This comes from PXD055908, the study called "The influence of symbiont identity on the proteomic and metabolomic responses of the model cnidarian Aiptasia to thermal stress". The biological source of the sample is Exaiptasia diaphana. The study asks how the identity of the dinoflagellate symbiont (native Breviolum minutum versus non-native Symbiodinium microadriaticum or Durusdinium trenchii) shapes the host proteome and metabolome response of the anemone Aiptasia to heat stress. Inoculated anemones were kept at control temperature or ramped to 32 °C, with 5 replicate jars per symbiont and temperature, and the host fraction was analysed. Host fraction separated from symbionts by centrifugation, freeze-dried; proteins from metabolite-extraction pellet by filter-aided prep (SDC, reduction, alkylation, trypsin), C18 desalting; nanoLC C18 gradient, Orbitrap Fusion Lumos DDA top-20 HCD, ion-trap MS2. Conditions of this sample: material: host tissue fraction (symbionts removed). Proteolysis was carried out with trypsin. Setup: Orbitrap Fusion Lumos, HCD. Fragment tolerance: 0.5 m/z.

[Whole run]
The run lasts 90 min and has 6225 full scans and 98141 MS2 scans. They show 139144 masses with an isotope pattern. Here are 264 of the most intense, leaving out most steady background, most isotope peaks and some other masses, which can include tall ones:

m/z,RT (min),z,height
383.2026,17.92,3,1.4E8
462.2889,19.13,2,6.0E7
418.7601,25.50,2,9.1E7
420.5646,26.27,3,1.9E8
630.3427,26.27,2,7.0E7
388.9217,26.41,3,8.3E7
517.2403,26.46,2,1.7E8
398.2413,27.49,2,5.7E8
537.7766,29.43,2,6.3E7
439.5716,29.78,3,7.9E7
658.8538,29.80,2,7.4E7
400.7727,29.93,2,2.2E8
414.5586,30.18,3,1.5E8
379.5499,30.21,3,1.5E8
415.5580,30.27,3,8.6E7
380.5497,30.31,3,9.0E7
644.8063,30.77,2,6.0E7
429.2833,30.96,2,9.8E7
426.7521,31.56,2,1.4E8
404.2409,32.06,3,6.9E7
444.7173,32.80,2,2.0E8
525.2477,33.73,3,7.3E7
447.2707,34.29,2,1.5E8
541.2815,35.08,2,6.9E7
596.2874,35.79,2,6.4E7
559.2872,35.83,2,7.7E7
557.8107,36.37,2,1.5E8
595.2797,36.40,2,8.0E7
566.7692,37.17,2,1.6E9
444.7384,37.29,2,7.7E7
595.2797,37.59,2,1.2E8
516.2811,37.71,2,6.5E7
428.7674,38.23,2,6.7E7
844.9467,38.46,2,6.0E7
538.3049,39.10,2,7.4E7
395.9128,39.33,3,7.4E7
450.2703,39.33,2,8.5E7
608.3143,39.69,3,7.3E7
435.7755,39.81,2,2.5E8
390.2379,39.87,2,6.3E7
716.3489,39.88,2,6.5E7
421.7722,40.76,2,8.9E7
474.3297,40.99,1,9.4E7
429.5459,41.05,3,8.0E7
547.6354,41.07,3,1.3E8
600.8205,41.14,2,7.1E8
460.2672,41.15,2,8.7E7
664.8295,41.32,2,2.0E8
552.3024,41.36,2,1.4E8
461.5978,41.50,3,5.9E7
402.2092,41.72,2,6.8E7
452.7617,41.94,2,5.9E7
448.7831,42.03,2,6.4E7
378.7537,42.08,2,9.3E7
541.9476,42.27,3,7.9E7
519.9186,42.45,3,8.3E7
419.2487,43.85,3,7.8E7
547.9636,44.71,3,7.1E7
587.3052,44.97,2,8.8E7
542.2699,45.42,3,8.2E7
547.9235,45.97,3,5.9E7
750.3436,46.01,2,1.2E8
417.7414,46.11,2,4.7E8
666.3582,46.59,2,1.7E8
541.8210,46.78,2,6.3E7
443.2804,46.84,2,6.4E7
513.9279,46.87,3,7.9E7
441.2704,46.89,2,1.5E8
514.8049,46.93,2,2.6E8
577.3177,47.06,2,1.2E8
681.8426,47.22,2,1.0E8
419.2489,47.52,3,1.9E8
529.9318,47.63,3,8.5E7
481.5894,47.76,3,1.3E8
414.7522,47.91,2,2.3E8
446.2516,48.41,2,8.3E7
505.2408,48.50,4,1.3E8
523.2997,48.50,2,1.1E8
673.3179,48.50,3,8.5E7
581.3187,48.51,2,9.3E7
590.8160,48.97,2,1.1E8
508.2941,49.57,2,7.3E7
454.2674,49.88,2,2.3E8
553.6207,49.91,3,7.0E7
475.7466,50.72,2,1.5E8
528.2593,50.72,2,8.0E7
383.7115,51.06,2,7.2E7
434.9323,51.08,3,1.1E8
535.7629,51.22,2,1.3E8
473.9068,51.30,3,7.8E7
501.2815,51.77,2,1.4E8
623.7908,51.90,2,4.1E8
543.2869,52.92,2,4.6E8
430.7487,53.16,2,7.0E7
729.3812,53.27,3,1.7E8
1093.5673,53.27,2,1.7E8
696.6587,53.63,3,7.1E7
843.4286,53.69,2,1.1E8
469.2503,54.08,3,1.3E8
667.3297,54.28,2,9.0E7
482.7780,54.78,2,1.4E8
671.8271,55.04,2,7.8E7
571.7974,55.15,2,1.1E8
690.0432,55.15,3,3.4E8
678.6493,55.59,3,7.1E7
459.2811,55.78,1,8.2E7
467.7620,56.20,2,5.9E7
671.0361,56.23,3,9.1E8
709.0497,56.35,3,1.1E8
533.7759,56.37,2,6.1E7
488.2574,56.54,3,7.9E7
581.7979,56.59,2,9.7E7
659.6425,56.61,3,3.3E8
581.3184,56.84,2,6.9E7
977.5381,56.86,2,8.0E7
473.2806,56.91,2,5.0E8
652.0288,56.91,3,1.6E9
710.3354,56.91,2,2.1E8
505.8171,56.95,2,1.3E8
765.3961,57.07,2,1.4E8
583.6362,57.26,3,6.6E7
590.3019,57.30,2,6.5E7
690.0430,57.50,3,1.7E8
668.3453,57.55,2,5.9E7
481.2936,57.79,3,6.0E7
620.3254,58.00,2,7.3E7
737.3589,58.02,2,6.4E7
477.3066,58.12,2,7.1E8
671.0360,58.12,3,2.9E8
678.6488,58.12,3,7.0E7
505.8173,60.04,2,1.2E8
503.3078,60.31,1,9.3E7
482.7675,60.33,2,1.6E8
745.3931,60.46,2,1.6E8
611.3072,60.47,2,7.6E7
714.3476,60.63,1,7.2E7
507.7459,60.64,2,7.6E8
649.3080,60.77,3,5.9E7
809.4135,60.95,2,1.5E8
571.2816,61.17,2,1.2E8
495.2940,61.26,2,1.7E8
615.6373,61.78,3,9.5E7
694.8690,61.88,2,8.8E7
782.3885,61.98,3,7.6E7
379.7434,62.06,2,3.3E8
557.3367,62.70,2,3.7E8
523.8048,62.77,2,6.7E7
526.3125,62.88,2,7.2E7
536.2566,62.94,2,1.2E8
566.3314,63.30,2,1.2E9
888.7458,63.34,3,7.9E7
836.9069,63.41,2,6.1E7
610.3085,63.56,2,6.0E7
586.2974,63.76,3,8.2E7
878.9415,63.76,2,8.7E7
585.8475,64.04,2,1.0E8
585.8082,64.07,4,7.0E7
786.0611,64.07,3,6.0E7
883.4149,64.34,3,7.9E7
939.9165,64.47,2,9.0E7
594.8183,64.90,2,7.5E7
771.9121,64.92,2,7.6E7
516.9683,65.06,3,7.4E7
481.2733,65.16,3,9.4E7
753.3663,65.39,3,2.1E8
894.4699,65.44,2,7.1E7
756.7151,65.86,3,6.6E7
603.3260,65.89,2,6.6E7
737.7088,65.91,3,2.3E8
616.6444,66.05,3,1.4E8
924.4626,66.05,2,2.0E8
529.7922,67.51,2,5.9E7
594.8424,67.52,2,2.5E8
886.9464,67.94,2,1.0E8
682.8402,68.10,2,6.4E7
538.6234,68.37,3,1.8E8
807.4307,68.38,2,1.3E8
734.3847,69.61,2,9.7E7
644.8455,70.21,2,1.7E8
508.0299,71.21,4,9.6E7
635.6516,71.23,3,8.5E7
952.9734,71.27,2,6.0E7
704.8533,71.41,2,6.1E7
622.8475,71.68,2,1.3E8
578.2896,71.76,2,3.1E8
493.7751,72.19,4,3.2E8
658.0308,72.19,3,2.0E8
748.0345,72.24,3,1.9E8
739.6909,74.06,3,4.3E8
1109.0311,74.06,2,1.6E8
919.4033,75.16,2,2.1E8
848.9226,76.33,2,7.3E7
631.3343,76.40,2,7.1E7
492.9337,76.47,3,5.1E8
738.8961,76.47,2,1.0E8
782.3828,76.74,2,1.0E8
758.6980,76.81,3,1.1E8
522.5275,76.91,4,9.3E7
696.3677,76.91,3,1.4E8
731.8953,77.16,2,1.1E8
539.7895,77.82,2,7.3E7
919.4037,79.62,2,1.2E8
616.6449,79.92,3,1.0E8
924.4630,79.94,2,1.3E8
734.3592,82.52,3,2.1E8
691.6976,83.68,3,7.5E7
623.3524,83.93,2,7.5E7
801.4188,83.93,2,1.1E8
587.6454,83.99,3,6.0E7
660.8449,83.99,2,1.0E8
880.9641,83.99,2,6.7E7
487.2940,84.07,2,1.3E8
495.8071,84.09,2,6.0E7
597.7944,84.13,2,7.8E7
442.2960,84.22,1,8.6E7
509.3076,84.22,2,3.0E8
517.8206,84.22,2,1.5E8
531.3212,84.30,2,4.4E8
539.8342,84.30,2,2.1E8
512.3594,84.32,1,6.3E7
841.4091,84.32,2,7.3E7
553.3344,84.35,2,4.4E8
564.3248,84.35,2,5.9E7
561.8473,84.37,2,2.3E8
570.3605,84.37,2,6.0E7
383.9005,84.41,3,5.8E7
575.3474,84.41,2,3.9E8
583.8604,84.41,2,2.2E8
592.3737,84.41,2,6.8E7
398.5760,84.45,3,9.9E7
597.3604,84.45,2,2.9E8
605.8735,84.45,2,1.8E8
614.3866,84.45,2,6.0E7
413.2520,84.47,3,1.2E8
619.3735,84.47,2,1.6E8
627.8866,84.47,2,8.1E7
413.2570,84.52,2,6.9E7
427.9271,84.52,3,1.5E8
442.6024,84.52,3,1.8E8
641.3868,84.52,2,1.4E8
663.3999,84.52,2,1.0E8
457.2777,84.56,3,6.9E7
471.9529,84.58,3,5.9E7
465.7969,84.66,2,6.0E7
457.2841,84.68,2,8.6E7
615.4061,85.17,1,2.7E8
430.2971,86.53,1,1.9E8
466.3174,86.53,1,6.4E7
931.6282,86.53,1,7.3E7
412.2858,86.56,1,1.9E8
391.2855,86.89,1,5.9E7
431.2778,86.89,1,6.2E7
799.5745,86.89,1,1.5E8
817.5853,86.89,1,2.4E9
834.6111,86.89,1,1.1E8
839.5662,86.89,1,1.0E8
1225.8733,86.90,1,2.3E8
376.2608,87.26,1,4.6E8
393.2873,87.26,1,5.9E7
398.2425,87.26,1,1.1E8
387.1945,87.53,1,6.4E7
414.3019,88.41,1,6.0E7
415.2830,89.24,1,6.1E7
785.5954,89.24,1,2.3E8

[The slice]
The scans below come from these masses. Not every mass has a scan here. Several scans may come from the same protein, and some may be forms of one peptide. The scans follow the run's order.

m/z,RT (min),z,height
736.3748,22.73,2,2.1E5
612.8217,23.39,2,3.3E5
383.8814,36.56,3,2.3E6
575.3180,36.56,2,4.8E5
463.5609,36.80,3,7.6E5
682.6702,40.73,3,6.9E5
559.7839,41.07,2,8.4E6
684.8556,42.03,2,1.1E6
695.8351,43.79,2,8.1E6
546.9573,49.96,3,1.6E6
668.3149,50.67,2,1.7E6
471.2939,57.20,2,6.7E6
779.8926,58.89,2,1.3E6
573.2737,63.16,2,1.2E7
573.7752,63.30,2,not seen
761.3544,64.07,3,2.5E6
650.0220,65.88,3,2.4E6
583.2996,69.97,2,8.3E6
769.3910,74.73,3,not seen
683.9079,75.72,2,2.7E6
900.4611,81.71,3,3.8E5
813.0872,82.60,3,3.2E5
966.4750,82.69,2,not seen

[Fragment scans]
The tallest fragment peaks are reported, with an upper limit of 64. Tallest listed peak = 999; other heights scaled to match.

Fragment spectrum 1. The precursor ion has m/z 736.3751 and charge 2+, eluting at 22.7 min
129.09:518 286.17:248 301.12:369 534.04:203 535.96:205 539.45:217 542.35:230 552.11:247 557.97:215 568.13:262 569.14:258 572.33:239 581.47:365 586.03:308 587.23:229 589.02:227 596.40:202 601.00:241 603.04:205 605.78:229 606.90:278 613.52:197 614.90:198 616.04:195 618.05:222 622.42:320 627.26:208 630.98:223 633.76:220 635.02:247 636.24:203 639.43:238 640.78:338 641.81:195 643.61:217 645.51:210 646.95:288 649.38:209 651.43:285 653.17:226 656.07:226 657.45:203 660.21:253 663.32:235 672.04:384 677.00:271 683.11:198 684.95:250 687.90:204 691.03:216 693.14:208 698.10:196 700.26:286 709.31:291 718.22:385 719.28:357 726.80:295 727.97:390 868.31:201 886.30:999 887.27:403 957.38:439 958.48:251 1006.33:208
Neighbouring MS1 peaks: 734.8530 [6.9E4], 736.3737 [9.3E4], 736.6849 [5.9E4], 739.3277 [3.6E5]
Sequences that fit:
1) SPTTQAPAATSGTPGK (prob. 99%)
Matched peaks:
mz,ion
886.30,y_10+
957.38,y_11+
887.27,y_10+ 13C
718.22,y_8+
301.12,y_3+
586.03,b_6+
700.26,y_8-H2O+
568.13,b_6-H2O+
958.48,y_11+ 13C
868.31,y_10-H2O+
683.11,b_7+

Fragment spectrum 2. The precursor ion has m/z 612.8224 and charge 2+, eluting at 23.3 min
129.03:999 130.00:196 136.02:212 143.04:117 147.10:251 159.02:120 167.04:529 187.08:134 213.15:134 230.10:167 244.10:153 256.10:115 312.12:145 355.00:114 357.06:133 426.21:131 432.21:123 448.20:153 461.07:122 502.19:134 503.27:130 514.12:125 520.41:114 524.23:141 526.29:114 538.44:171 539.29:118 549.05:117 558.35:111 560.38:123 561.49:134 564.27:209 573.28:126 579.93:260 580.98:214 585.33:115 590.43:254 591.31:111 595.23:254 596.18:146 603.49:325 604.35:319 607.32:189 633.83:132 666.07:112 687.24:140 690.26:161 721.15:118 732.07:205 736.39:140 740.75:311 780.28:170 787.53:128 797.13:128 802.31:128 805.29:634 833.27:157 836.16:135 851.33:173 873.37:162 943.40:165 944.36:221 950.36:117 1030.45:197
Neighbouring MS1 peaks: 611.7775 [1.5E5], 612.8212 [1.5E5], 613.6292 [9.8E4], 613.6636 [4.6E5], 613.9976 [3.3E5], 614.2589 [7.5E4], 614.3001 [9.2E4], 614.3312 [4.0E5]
Sequences that fit:
1) H[Carbamidomethyl]SEIQQANLK (prob. 55%)
2) [Carbamidomethyl]-HSEIQQANLK (prob. 30%)
3) other (prob. 15%)
Too few site-determining ions to place the modification firmly.
Matched peaks (top candidate):
mz,ion
129.03,y_1-H2O+
167.04,a_1+
603.49,p-H2O++
147.10,y_1+
1030.45,y_9+
851.33,b_7+
780.28,b_6+
943.40,y_8+
833.27,b_7-H2O+
524.23,b_4+
573.28,y_5+

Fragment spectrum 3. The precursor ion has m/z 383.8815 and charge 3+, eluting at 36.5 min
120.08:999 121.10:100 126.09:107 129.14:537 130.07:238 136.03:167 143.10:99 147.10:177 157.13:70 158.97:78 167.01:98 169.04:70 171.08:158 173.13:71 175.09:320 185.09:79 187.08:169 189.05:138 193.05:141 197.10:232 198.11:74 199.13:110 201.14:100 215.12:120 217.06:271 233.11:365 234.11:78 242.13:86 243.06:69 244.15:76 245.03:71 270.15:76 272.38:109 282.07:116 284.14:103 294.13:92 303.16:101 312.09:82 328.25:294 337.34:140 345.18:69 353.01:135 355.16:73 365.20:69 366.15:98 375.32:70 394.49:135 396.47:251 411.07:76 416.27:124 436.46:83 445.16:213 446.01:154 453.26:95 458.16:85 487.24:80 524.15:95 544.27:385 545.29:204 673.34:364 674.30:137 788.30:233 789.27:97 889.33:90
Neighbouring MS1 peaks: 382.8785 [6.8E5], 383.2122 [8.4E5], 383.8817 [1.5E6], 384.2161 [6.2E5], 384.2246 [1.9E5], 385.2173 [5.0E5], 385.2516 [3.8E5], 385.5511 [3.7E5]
Sequences that fit:
1) FITDEGALKR (prob. 99%)
Matched peaks:
mz,ion
120.08,immonium F
544.27,y_5+
233.11,a_2+
673.34,y_6+
175.09,y_1+
788.30,y_7+
445.16,y_8++
337.34,y_6++
674.30,y_6+ 13C
416.27,y_3+
303.16,y_2+
789.27,y_7+ 13C
889.33,y_8+
487.24,y_4+
157.13,y_1-H2O+

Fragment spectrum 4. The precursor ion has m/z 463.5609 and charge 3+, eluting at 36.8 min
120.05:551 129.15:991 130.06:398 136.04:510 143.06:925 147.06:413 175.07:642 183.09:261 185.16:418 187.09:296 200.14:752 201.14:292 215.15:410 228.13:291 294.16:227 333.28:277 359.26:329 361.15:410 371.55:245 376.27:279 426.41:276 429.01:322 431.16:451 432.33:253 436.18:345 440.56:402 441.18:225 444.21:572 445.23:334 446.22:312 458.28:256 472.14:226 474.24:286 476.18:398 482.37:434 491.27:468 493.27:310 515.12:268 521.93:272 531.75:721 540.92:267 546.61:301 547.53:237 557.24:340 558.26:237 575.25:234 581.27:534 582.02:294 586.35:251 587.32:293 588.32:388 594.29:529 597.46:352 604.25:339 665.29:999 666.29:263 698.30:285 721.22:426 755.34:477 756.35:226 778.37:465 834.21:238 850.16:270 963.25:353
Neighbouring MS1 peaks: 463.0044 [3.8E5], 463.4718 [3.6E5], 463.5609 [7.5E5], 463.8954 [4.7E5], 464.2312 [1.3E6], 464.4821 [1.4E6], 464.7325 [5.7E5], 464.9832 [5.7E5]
Sequences that fit:
1) NLVDDDIKDGER (prob. 99%)
Matched peaks:
mz,ion
200.14,a_2+
531.75,y_9++
175.07,y_1+
581.27,y_10++
361.15,y_3+
476.18,y_4+
557.24,b_5+
604.25,y_5+
359.26,y_6++
587.32,y_5-NH3+
228.13,b_2+
474.24,y_8++
515.12,b_9++
586.35,y_5-H2O+

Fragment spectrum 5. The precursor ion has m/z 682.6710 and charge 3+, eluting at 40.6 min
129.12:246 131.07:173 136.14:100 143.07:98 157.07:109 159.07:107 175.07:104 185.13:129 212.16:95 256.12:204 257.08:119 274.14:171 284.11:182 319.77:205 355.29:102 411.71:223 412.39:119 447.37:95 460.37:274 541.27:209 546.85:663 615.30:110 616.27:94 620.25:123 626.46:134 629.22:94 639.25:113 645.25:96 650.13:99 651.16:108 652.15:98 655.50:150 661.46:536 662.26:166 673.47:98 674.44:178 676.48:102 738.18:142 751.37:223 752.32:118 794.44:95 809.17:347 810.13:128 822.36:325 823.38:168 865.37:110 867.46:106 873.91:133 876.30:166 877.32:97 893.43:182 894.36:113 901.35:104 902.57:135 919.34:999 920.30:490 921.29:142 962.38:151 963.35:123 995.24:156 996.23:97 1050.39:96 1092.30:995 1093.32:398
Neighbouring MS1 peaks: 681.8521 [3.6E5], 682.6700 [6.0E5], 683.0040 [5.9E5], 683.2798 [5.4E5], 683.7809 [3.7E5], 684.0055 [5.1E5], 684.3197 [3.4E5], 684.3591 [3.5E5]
Sequences that fit:
1) VRDGLPLAASM[Oxidation]PSDQETSR (prob. 99%)
Matched peaks:
mz,ion
919.34,y_8+
920.30,y_8+ 13C
822.36,y_7+ or b_8+
460.37,y_8++
411.71,b_8++ or y_7++
751.37,b_7+
541.27,b_5+
319.77,b_6++
256.12,b_2+
893.43,b_9+
620.25,y_5+
752.32,b_7+ 13C
894.36,b_9+ 13C
157.07,y_1-H2O+
901.35,y_8-H2O+
175.07,y_1+
794.44,a_8+
447.37,b_9++

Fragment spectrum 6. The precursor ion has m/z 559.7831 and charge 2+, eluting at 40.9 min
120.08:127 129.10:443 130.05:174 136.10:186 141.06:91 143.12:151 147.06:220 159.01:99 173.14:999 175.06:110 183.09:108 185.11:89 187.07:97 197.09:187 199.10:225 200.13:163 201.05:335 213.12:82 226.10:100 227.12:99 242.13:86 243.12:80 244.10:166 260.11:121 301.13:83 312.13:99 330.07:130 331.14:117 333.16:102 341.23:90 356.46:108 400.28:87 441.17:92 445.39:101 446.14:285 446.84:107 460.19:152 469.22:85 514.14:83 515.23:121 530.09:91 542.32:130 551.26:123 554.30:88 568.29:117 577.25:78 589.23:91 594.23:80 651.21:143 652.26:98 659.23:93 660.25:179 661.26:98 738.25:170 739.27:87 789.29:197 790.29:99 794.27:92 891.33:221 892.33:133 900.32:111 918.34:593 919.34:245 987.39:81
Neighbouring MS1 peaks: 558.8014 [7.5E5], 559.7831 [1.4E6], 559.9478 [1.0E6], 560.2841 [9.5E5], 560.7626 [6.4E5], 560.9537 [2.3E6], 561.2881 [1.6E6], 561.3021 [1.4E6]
Sequences that fit:
1) SIEEAEEAIK (prob. 99%)
Matched peaks:
mz,ion
173.14,a_2+
918.34,y_8+
129.10,y_1-H2O+
201.05,b_2+
919.34,y_8+ 13C
147.06,y_1+
789.29,y_7+
660.25,y_6+
460.19,y_4+
330.07,b_3+
260.11,y_2+
331.14,y_3+
900.32,y_8-H2O+
183.09,b_2-H2O+
790.29,y_7+ 13C
312.13,b_3-H2O+
661.26,y_6+ 13C
659.23,b_6+
441.17,b_4-H2O+
589.23,y_5+
530.09,b_5+
242.13,y_2-H2O+

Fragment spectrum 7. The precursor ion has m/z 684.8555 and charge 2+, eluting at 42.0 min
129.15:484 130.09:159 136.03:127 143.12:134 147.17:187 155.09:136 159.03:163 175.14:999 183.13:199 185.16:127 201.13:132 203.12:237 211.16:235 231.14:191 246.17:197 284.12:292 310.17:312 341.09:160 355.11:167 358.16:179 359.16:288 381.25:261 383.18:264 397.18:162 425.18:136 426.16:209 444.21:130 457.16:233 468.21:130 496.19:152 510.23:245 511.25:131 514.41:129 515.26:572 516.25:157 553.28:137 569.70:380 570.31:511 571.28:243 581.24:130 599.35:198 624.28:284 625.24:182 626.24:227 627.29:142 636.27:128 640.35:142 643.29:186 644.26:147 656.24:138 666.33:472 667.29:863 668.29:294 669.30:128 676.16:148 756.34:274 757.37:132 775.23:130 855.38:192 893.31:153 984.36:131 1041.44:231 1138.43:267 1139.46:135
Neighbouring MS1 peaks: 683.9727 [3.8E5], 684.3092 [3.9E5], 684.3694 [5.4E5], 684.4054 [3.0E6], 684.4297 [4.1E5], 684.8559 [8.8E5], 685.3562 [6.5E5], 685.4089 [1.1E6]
Sequences that fit:
1) TEPGEVIQPGDVK (prob. 99%)
Matched peaks:
mz,ion
515.26,y_5+
570.31,y_11++
129.15,y_1-H2O+
310.17,b_3-H2O+
756.34,y_7+
1138.43,y_11+
203.12,a_2+
1041.44,y_10+
626.24,y_6-NH3+
246.17,y_2+
855.38,y_8+
231.14,b_2+
147.17,y_1+
643.29,y_6+
516.25,y_5+ 13C
496.19,b_5-H2O+
1139.46,y_11+ 13C
757.37,y_7+ 13C
984.36,y_9+

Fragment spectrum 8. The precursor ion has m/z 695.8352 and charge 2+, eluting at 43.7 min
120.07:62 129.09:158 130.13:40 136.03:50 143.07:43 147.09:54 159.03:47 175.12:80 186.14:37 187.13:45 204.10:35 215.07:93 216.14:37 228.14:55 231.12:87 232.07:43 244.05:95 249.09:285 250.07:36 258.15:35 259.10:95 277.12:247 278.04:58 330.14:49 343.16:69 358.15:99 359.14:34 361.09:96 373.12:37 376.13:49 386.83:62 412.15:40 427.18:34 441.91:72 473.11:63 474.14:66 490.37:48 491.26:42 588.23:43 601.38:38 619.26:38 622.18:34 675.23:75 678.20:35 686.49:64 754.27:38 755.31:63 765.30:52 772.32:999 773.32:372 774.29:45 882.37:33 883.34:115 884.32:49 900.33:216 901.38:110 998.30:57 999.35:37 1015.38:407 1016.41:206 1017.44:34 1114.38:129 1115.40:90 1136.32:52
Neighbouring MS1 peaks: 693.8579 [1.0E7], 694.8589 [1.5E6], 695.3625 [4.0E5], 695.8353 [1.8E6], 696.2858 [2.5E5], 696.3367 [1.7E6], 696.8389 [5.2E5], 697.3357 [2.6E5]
Sequences that fit:
1) EFVDQPSNIGER (prob. 98%)
Matched peaks:
mz,ion
772.32,y_7+
1015.38,y_9+
773.32,y_7+ 13C
249.09,a_2+
277.12,b_2+
900.33,y_8+
1016.41,y_9+ 13C
1114.38,y_10+
883.34,y_8-NH3+
901.38,y_8+ 13C
358.15,b_3-H2O+
361.09,y_3+
259.10,b_2-H2O+
1115.40,y_10+ 13C
175.12,y_1+
675.23,y_6+
343.16,y_3-H2O+
474.14,y_4+
473.11,b_4-H2O+
755.31,y_7-NH3+
120.07,immonium F
998.30,y_9-NH3+
376.13,b_3+
884.32,y_8-NH3+ 13C
588.23,y_5+
619.26,b_5+
754.27,y_7-H2O+
999.35,y_9-NH3+ 13C
359.14,b_3-H2O+ 13C
882.37,y_8-H2O+

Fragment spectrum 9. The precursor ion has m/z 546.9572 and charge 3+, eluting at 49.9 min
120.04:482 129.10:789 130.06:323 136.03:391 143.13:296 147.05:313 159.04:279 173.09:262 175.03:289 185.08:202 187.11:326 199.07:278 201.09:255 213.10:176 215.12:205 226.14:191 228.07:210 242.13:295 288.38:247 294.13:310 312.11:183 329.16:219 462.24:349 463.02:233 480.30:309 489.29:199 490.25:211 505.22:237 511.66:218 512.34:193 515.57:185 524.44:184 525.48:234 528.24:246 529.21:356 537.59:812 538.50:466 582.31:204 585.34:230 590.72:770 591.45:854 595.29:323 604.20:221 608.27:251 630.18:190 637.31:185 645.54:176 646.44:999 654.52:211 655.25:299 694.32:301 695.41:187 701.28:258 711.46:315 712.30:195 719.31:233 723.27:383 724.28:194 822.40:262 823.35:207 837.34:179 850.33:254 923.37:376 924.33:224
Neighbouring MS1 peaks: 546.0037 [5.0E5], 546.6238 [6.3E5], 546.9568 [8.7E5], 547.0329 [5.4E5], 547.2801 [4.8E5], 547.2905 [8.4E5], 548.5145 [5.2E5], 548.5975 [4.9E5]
Sequences that fit:
1) ESLQGTVTVDKFTGR via the M+1 peak (prob. 99%)
Matched peaks:
mz,ion
590.72,y_11++
120.04,immonium F
723.27,y_6+
923.37,y_8+
462.24,y_8++
711.46,y_13++
480.30,y_4+
655.25,y_12++
175.03,y_1+
199.07,b_2-H2O+
822.40,y_7+
608.27,y_5+
924.33,y_8+ 13C
511.66,y_9++
215.12,y_2-NH3+
724.28,y_6+ 13C
312.11,b_3-H2O+

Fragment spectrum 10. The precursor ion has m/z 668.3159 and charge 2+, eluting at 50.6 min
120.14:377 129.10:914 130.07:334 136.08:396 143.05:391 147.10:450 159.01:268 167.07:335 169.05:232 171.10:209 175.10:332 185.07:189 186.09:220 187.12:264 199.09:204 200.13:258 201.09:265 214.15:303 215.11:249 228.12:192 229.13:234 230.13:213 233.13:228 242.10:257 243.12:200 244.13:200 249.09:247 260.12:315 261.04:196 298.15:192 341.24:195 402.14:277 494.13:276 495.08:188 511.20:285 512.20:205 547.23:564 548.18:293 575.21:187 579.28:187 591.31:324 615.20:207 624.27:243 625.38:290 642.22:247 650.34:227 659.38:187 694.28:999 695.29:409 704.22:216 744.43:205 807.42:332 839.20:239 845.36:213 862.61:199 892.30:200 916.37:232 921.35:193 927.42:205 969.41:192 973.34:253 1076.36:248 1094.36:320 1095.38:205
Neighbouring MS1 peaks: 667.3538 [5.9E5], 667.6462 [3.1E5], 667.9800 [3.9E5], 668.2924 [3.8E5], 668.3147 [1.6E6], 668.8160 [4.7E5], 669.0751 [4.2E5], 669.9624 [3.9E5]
Sequences that fit:
1) EGGGNNIFGDDIK (prob. 98%)
Matched peaks:
mz,ion
694.28,y_6+
129.10,y_1-H2O+
547.23,y_5+
147.10,y_1+
695.29,y_6+ 13C
120.14,immonium F
807.42,y_7+
260.12,y_2+
511.20,b_6-H2O+
159.01,a_2+
187.12,b_2+
242.10,y_2-H2O+
1076.36,b_11+
642.22,b_7+
624.27,b_7-H2O+
169.05,b_2-H2O+
244.13,b_3+
921.35,y_8+
659.38,p-H2O++
575.21,y_11++

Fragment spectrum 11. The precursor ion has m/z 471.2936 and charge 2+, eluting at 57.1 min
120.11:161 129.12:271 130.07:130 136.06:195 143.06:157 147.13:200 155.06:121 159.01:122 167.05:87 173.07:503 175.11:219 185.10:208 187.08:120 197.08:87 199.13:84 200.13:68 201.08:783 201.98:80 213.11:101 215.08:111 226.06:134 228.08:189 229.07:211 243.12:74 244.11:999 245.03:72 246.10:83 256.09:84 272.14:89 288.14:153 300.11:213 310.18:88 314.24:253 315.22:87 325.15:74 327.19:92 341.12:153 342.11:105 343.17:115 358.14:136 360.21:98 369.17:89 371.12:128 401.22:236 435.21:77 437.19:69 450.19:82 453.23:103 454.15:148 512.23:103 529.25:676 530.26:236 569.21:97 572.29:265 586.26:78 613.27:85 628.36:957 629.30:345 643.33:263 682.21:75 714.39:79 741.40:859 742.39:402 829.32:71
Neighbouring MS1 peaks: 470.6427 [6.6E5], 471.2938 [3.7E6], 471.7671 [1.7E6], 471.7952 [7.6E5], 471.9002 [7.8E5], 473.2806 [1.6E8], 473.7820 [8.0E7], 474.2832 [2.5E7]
Sequences that fit:
1) AEIVQLLR (prob. 95%)
Matched peaks:
mz,ion
628.36,y_5+
741.40,y_6+
201.08,b_2+
529.25,y_4+
173.07,a_2+
742.39,y_6+ 13C
629.30,y_5+ 13C
314.24,b_3+
401.22,y_3+
530.26,y_4+ 13C
175.11,y_1+
288.14,y_2+
512.23,y_4-NH3+

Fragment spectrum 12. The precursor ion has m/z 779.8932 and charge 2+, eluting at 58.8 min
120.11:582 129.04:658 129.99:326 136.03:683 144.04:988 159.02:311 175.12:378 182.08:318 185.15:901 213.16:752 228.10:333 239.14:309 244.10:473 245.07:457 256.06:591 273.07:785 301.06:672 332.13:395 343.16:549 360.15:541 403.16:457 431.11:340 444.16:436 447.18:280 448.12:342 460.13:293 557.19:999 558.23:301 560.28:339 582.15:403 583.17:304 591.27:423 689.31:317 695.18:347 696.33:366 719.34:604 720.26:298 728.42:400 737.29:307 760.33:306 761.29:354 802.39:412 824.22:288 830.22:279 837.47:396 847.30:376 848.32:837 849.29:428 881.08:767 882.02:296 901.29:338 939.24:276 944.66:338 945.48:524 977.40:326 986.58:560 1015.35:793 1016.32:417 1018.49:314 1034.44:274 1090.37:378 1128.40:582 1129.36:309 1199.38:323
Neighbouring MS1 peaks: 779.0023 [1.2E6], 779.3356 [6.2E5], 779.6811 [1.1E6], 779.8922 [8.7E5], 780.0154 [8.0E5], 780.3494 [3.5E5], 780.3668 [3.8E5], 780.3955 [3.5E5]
Sequences that fit:
1) VIFALNDNDPESPK (prob. 99%)
Matched peaks:
mz,ion
557.19,y_5+
185.15,a_2+
1015.35,y_9+
213.16,b_2+
129.04,y_1-H2O+
1128.40,y_10+
120.11,immonium F
360.15,b_3+
244.10,y_2+
1016.32,y_9+ 13C
332.13,a_3+
431.11,b_4+
901.29,y_8+
1199.38,y_11+
1129.36,y_10+ 13C
558.23,y_5+ 13C
460.13,y_4+

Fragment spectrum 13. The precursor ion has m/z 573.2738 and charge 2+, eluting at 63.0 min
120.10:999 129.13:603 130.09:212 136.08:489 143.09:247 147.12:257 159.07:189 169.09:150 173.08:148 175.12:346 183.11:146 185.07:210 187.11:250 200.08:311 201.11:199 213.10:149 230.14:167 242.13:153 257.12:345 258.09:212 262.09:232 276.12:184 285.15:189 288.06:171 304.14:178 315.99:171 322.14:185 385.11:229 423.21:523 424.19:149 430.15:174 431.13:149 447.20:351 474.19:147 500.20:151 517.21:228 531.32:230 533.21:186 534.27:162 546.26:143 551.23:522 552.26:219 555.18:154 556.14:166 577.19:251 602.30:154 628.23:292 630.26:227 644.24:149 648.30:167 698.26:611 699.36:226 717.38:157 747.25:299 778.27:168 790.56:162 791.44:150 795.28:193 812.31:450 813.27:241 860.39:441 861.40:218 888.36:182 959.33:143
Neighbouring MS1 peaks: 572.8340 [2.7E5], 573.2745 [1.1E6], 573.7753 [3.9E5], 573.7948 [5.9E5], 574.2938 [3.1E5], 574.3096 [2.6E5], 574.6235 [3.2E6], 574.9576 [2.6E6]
Sequences that fit:
1) EGFNFQTFR (prob. 99%)
Matched peaks:
mz,ion
120.10,immonium F
698.26,y_5+
423.21,y_3+
551.23,y_4+
812.31,y_6+
175.12,y_1+
577.19,b_5-H2O+
187.11,b_2+
813.27,y_6+ 13C
699.36,y_5+ 13C
552.26,y_4+ 13C
159.07,a_2+
533.21,y_4-H2O+
322.14,y_2+
276.12,y_4++
304.14,y_2-H2O+
430.15,b_4-H2O+
315.99,b_3-H2O+
169.09,b_2-H2O+
424.19,y_3+ 13C
959.33,y_7+

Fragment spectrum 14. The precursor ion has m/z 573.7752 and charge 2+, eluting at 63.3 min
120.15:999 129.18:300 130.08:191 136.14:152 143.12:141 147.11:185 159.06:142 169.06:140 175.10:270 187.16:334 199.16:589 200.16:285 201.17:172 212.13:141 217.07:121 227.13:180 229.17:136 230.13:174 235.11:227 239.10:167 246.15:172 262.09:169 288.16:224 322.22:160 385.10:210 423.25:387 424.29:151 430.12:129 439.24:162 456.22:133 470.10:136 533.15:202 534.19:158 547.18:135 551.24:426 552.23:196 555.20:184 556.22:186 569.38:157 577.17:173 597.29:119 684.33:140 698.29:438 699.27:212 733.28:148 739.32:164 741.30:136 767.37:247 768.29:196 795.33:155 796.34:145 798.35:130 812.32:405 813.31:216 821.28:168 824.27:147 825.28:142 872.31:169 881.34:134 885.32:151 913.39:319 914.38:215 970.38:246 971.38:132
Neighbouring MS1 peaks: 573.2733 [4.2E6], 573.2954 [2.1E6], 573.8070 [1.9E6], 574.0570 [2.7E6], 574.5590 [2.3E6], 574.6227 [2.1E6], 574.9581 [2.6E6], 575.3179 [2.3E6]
Sequences that fit:
1) EGFNFQTFR via the M+1 peak (prob. 99%)
Matched peaks:
mz,ion
120.15,immonium F
698.29,y_5+
551.24,y_4+
812.32,y_6+
423.25,y_3+
187.16,b_2+
175.10,y_1+
813.31,y_6+ 13C
699.27,y_5+ 13C
552.23,y_4+ 13C
577.17,b_5-H2O+
322.22,y_2+
795.33,y_6-NH3+
424.29,y_3+ 13C
824.27,b_7+
159.06,a_2+
169.06,b_2-H2O+
430.12,b_4-H2O+

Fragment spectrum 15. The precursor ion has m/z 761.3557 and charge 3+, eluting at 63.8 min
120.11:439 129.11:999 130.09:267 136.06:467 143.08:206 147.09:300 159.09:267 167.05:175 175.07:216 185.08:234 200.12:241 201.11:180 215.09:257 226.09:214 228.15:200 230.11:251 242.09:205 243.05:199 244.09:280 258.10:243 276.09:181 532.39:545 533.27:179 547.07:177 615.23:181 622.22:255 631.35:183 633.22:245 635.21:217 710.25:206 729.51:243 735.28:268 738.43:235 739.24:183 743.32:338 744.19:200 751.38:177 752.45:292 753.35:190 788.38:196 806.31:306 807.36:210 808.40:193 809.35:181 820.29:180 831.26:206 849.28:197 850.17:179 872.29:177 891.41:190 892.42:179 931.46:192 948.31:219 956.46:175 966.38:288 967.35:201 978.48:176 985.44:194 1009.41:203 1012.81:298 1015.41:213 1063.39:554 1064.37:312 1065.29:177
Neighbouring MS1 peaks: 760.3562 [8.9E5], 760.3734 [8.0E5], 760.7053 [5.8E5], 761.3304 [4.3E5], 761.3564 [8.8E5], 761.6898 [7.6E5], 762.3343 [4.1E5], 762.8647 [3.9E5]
Sequences that fit:
1) EIKPPYC[Carbamidomethyl]DESPC[Carbamidomethyl]ALAQFEK (prob. 99%)
Matched peaks:
mz,ion
129.11,y_1-H2O+
1063.39,y_9+
532.39,y_9++
136.06,immonium Y
120.11,immonium F
1064.37,y_9+ 13C
806.31,y_7+
147.09,y_1+
966.38,y_8+
735.28,y_6+
215.09,a_2+
622.22,y_5+
258.10,y_2-H2O+
831.26,b_14++
710.25,b_6-H2O+
967.35,y_8+ 13C
276.09,y_2+
956.46,y_16++

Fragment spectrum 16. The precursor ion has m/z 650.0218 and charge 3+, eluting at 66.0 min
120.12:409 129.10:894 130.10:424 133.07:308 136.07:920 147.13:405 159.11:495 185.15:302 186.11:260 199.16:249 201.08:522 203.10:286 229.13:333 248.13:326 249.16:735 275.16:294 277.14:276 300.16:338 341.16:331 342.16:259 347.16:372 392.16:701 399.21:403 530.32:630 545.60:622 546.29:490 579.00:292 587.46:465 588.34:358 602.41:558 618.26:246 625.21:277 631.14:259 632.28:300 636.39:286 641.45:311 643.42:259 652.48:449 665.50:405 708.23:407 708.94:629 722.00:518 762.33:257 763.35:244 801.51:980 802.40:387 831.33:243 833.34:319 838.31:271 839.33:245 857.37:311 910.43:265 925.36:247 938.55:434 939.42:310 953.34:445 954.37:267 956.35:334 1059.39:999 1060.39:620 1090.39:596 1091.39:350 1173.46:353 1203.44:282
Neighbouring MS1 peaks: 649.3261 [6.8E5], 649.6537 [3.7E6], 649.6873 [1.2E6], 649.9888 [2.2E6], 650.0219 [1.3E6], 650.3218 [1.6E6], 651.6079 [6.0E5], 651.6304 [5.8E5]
Sequences that fit:
1) LYDILGVNPEASASEIKK via the M+1 peak (prob. 99%)
Matched peaks:
mz,ion
1059.39,y_10+
136.07,immonium Y
129.10,y_1-H2O+
249.16,a_2+
392.16,b_3+
530.32,y_10++
1060.39,y_10+ 13C
722.00,y_14++
587.46,y_11++
665.50,y_13++
147.13,y_1+
1173.46,y_11+
833.34,y_8+
275.16,y_2+
277.14,b_2+
762.33,y_7+
618.26,b_5+

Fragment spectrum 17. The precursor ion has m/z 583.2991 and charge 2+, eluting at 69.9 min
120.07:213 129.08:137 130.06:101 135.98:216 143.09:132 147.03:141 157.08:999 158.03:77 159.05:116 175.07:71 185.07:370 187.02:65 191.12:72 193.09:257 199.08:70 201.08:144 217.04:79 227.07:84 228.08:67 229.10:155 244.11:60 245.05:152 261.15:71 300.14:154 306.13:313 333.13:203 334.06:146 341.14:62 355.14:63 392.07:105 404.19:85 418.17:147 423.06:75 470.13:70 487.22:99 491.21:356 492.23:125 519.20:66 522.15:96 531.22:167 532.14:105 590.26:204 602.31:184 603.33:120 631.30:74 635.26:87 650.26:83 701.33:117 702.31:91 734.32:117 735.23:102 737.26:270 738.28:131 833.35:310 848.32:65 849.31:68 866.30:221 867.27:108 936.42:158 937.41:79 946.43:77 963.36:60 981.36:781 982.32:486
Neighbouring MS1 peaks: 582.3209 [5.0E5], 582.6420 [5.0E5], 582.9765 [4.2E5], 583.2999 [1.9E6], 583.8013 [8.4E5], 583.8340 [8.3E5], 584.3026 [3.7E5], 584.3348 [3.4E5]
Sequences that fit:
1) ALDEFVSAWK (prob. 99%)
Matched peaks:
mz,ion
157.08,a_2+
981.36,y_8+
982.32,y_8+ 13C
185.07,b_2+
491.21,y_4+
833.35,b_8+
737.26,y_6+
866.30,y_7+
120.07,immonium F
590.26,y_5+
333.13,y_2+
300.14,b_3+
147.03,y_1+
129.08,y_1-H2O+
738.28,y_6+ 13C
492.23,y_4+ 13C
734.32,a_7+
159.05,immonium W
867.27,y_7+ 13C
404.19,y_3+
849.31,y_7-NH3+
848.32,y_7-H2O+
963.36,y_8-H2O+

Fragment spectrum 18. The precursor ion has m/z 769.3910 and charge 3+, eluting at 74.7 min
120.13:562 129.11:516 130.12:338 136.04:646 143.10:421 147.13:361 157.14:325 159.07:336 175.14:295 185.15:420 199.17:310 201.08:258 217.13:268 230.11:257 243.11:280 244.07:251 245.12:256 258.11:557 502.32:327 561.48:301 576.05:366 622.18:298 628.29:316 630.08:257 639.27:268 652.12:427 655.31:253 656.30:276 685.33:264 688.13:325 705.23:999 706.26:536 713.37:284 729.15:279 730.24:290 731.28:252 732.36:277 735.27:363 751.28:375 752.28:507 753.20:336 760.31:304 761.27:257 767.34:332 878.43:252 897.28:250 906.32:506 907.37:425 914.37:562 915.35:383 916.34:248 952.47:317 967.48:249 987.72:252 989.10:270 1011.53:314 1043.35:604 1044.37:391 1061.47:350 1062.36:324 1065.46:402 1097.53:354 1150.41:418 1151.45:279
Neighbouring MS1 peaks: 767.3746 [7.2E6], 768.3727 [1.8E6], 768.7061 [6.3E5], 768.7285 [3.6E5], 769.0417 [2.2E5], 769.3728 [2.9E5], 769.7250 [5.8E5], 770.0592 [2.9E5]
Sequences that fit:
1) IAM[Oxidation]ASRPYPFIEFDTYIQK (prob. 99%)
Matched peaks:
mz,ion
136.04,immonium Y
1043.35,y_8+
120.13,immonium F
914.37,y_7+
906.32,b_8+
652.12,y_10++ or y_5+
185.15,b_2+
1150.41,b_10+
1044.37,y_8+ 13C
915.35,y_7+ 13C
576.05,b_10++
147.13,y_1+
1097.53,y_18++
1061.47,y_17++
767.34,y_6+
502.32,b_9++
952.47,y_15++
1151.45,b_10+ 13C
878.43,b_15++
987.72,y_16++
897.28,y_7-NH3+

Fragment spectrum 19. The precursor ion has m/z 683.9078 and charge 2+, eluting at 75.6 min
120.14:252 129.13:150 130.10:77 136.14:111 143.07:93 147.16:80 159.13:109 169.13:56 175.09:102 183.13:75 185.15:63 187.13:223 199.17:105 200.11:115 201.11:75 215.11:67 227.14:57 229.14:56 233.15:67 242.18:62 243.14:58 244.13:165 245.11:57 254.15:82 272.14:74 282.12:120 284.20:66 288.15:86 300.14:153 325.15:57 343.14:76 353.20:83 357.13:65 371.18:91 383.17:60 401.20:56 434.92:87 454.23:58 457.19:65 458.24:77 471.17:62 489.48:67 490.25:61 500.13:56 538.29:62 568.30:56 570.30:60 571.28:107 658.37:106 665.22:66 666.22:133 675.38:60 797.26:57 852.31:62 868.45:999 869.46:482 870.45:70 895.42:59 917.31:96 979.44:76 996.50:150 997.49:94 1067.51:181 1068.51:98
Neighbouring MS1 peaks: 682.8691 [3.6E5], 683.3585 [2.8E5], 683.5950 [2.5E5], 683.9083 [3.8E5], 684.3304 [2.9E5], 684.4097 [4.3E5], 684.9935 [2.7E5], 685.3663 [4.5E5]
Sequences that fit:
1) EGIAQPISLGLLR (prob. 99%)
Matched peaks:
mz,ion
868.45,y_8+
869.46,y_8+ 13C
187.13,b_2+
1067.51,y_10+
300.14,b_3+
996.50,y_9+
282.12,b_3-H2O+
159.13,a_2+
571.28,y_5+
658.37,y_6+
175.09,y_1+
1068.51,y_10+ 13C
997.49,y_9+ 13C
371.18,b_4+
434.92,y_8++
288.15,y_2+
353.20,b_4-H2O+
458.24,y_4+
343.14,a_4+
272.14,a_3+
471.17,a_5+
383.17,y_3-H2O+
169.13,b_2-H2O+
401.20,y_3+
568.30,a_6+

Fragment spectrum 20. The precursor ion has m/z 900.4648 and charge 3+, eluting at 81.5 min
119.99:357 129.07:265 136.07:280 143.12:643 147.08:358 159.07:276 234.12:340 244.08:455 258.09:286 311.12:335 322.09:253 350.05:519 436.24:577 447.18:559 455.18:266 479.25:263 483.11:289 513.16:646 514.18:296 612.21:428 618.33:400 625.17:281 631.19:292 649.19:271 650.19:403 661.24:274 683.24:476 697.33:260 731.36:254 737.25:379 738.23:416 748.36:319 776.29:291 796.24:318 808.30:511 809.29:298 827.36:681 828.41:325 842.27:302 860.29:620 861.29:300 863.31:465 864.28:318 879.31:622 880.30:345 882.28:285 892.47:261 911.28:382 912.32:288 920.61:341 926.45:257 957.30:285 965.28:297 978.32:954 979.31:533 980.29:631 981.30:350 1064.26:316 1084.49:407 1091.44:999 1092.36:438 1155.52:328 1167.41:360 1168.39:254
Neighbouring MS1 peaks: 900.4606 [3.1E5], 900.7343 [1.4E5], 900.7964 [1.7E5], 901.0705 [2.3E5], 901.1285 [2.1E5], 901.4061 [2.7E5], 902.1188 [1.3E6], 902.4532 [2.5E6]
Sequences that fit:
1) VSVSQDDEPPIQVTLLDSDTITQAK (prob. 90%)
Matched peaks:
mz,ion
1091.44,y_10+
978.32,y_9+
860.29,b_8+
447.18,y_4+
979.31,y_9+ 13C
863.31,y_8+
1092.36,y_10+ 13C
1167.41,b_11+
147.08,y_1+
920.61,y_17++
748.36,b_14++
864.28,y_8+ 13C
842.27,b_8-H2O+
776.29,y_7+
483.11,b_5-H2O+
258.09,a_3+
957.30,b_9+
159.07,a_2+
661.24,y_6+
129.07,y_1-H2O+
479.25,b_9++
731.36,b_7+
1168.39,b_11+ 13C

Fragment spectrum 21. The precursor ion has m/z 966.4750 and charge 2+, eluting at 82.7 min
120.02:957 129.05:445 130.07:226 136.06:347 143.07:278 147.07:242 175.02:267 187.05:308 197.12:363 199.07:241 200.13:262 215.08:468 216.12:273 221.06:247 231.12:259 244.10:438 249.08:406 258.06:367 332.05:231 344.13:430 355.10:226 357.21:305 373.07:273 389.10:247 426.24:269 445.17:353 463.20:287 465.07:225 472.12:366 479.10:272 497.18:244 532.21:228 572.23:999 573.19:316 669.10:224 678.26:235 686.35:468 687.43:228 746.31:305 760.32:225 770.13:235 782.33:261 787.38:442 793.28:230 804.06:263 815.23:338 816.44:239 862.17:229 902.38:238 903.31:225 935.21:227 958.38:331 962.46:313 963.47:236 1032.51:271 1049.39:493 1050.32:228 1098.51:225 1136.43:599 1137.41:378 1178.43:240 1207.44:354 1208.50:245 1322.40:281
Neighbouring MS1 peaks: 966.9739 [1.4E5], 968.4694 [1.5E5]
Sequences that fit:
1) LTFTFDASSFENPSLQK (prob. 99%)
Matched peaks:
mz,ion
572.23,y_5+
120.02,immonium F
1136.43,y_10+
1049.39,y_9+
686.35,y_6+
215.08,b_2+
129.05,y_1-H2O+
344.13,b_3-H2O+
1137.41,y_10+ 13C
258.06,y_2-NH3+
197.12,b_2-H2O+
1207.44,y_11+
445.17,b_4-H2O+
815.23,y_7+
958.38,p-NH3++
573.19,y_5+ 13C
962.46,y_8+
187.05,a_2+
463.20,b_4+
1322.40,y_12+
1208.50,y_11+ 13C
147.07,y_1+
963.47,y_8+ 13C
687.43,y_6+ 13C
1050.32,y_9+ 13C

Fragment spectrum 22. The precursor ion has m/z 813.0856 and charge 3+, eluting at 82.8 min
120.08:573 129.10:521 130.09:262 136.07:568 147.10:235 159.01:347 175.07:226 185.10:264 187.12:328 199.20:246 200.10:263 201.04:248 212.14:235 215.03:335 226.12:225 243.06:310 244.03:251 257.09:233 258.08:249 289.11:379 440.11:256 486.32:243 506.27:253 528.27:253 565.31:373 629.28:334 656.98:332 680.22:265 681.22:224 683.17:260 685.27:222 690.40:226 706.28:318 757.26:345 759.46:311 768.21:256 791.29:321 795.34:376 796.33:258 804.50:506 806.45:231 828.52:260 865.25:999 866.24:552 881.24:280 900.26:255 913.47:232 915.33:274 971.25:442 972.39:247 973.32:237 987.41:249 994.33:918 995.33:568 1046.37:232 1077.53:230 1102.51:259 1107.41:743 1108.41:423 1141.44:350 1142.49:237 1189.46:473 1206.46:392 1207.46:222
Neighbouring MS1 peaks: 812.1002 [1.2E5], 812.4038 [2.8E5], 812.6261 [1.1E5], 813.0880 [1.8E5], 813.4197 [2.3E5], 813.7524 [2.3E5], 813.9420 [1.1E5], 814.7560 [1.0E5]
Sequences that fit:
1) TLKDNGINDFLVLEGQDYIGGR (prob. 99%)
Matched peaks:
mz,ion
865.25,y_8+
994.33,y_9+
1107.41,y_10+
120.08,immonium F
995.33,y_9+ 13C
136.07,immonium Y
866.24,y_8+ 13C
971.25,b_9+
1108.41,y_10+ 13C
1206.46,y_11+
289.11,y_3+
565.31,y_5+
215.03,b_2+
629.28,b_6+
187.12,a_2+
791.29,y_14++
680.22,y_6+
440.11,b_4-H2O+
972.39,b_9+ 13C
486.32,b_9++
806.45,b_15-H2O++
175.07,y_1+
1207.46,y_11+ 13C

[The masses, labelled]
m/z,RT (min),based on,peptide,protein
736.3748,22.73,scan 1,SPTTQAPAATSGTPGK,3-phosphoinositide-dependent protein kinase 1 (A0A913Y867)
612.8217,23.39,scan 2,H[Carbamidomethyl]SEIQQANLK (uncertain),"Coatomer subunit beta' (A0A913Y2X6), if the peptide is right"
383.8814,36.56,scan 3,FITDEGALKR,Glutathione synthetase (A0A913Y6T9)
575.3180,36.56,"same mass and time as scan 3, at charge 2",FITDEGALKR,Glutathione synthetase (A0A913Y6T9)
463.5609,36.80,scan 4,NLVDDDIKDGER,Coatomer subunit beta' (A0A913Y2X6)
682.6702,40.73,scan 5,VRDGLPLAASM[Oxidation]PSDQETSR,Vesicle-trafficking protein SEC22b (A0A913XLC9)
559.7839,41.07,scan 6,SIEEAEEAIK,Uncharacterized protein (A0A913X305)
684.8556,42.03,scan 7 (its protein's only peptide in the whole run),TEPGEVIQPGDVK,DnaJ homolog subfamily A member 1 (A0A913XKV8) (rests on one peptide)
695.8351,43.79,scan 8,EFVDQPSNIGER,Uncharacterized protein (A0A913X305)
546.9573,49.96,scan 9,ESLQGTVTVDKFTGR via the M+1 peak,Glutathione synthetase (A0A913Y6T9)
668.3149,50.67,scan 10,EGGGNNIFGDDIK,Glutathione synthetase (A0A913Y6T9)
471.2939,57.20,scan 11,AEIVQLLR,Amine oxidase (A0A913Y257)
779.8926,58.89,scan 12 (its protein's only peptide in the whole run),VIFALNDNDPESPK,DOMON domain-containing protein (A0A913YV30) (rests on one peptide)
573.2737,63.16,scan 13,EGFNFQTFR,Uncharacterized protein (A0A913X305)
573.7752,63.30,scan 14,EGFNFQTFR via the M+1 peak,Uncharacterized protein (A0A913X305)
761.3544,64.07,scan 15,EIKPPYC[Carbamidomethyl]DESPC[Carbamidomethyl]ALAQFEK,Acid phosphatase (A0A913Y335)
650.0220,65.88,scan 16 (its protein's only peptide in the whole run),LYDILGVNPEASASEIKK via the M+1 peak,DnaJ homolog subfamily A member 1 (A0A913XKV8) (rests on one peptide)
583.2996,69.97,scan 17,ALDEFVSAWK,Uncharacterized protein (A0A913X305)
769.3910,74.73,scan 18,IAM[Oxidation]ASRPYPFIEFDTYIQK,Vesicle-trafficking protein SEC22b (A0A913XLC9)
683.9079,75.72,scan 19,EGIAQPISLGLLR,Glutathione synthetase (A0A913Y6T9)
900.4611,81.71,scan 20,VSVSQDDEPPIQVTLLDSDTITQAK,Sema domain-containing protein (A0A913YUB6)
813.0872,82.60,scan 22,TLKDNGINDFLVLEGQDYIGGR,Amine oxidase (A0A913Y257)
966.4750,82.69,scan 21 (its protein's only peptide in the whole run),LTFTFDASSFENPSLQK,Ku70/Ku80 C-terminal arm domain-containing protein (A0A913XPG7) (rests on one peptide)

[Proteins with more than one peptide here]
- Scans 3, 9, 10 and 19: 4 peptides of Glutathione synthetase (A0A913Y6T9). These scans cover residues 87-101, 112-124, 332-341 and 379-391 of its 486 residues.
- Scans 5 and 18: 2 peptides of Vesicle-trafficking protein SEC22b (A0A913XLC9). These scans cover residues 10-28 and 103-121 of its 215 residues.
- Scans 6, 8, 13, 14 and 17: 4 peptides of Uncharacterized protein (A0A913X305). These scans cover residues 60-71, 86-94, 164-173 and 181-190 of its 285 residues.
- Scans 7 and 16: 2 peptides of DnaJ homolog subfamily A member 1 (A0A913XKV8). These scans cover residues 7-24 and 292-304 of its 401 residues.
- Scans 11 and 22: 2 peptides of Amine oxidase (A0A913Y257). These scans cover residues 48-69 and 369-376 of its 494 residues.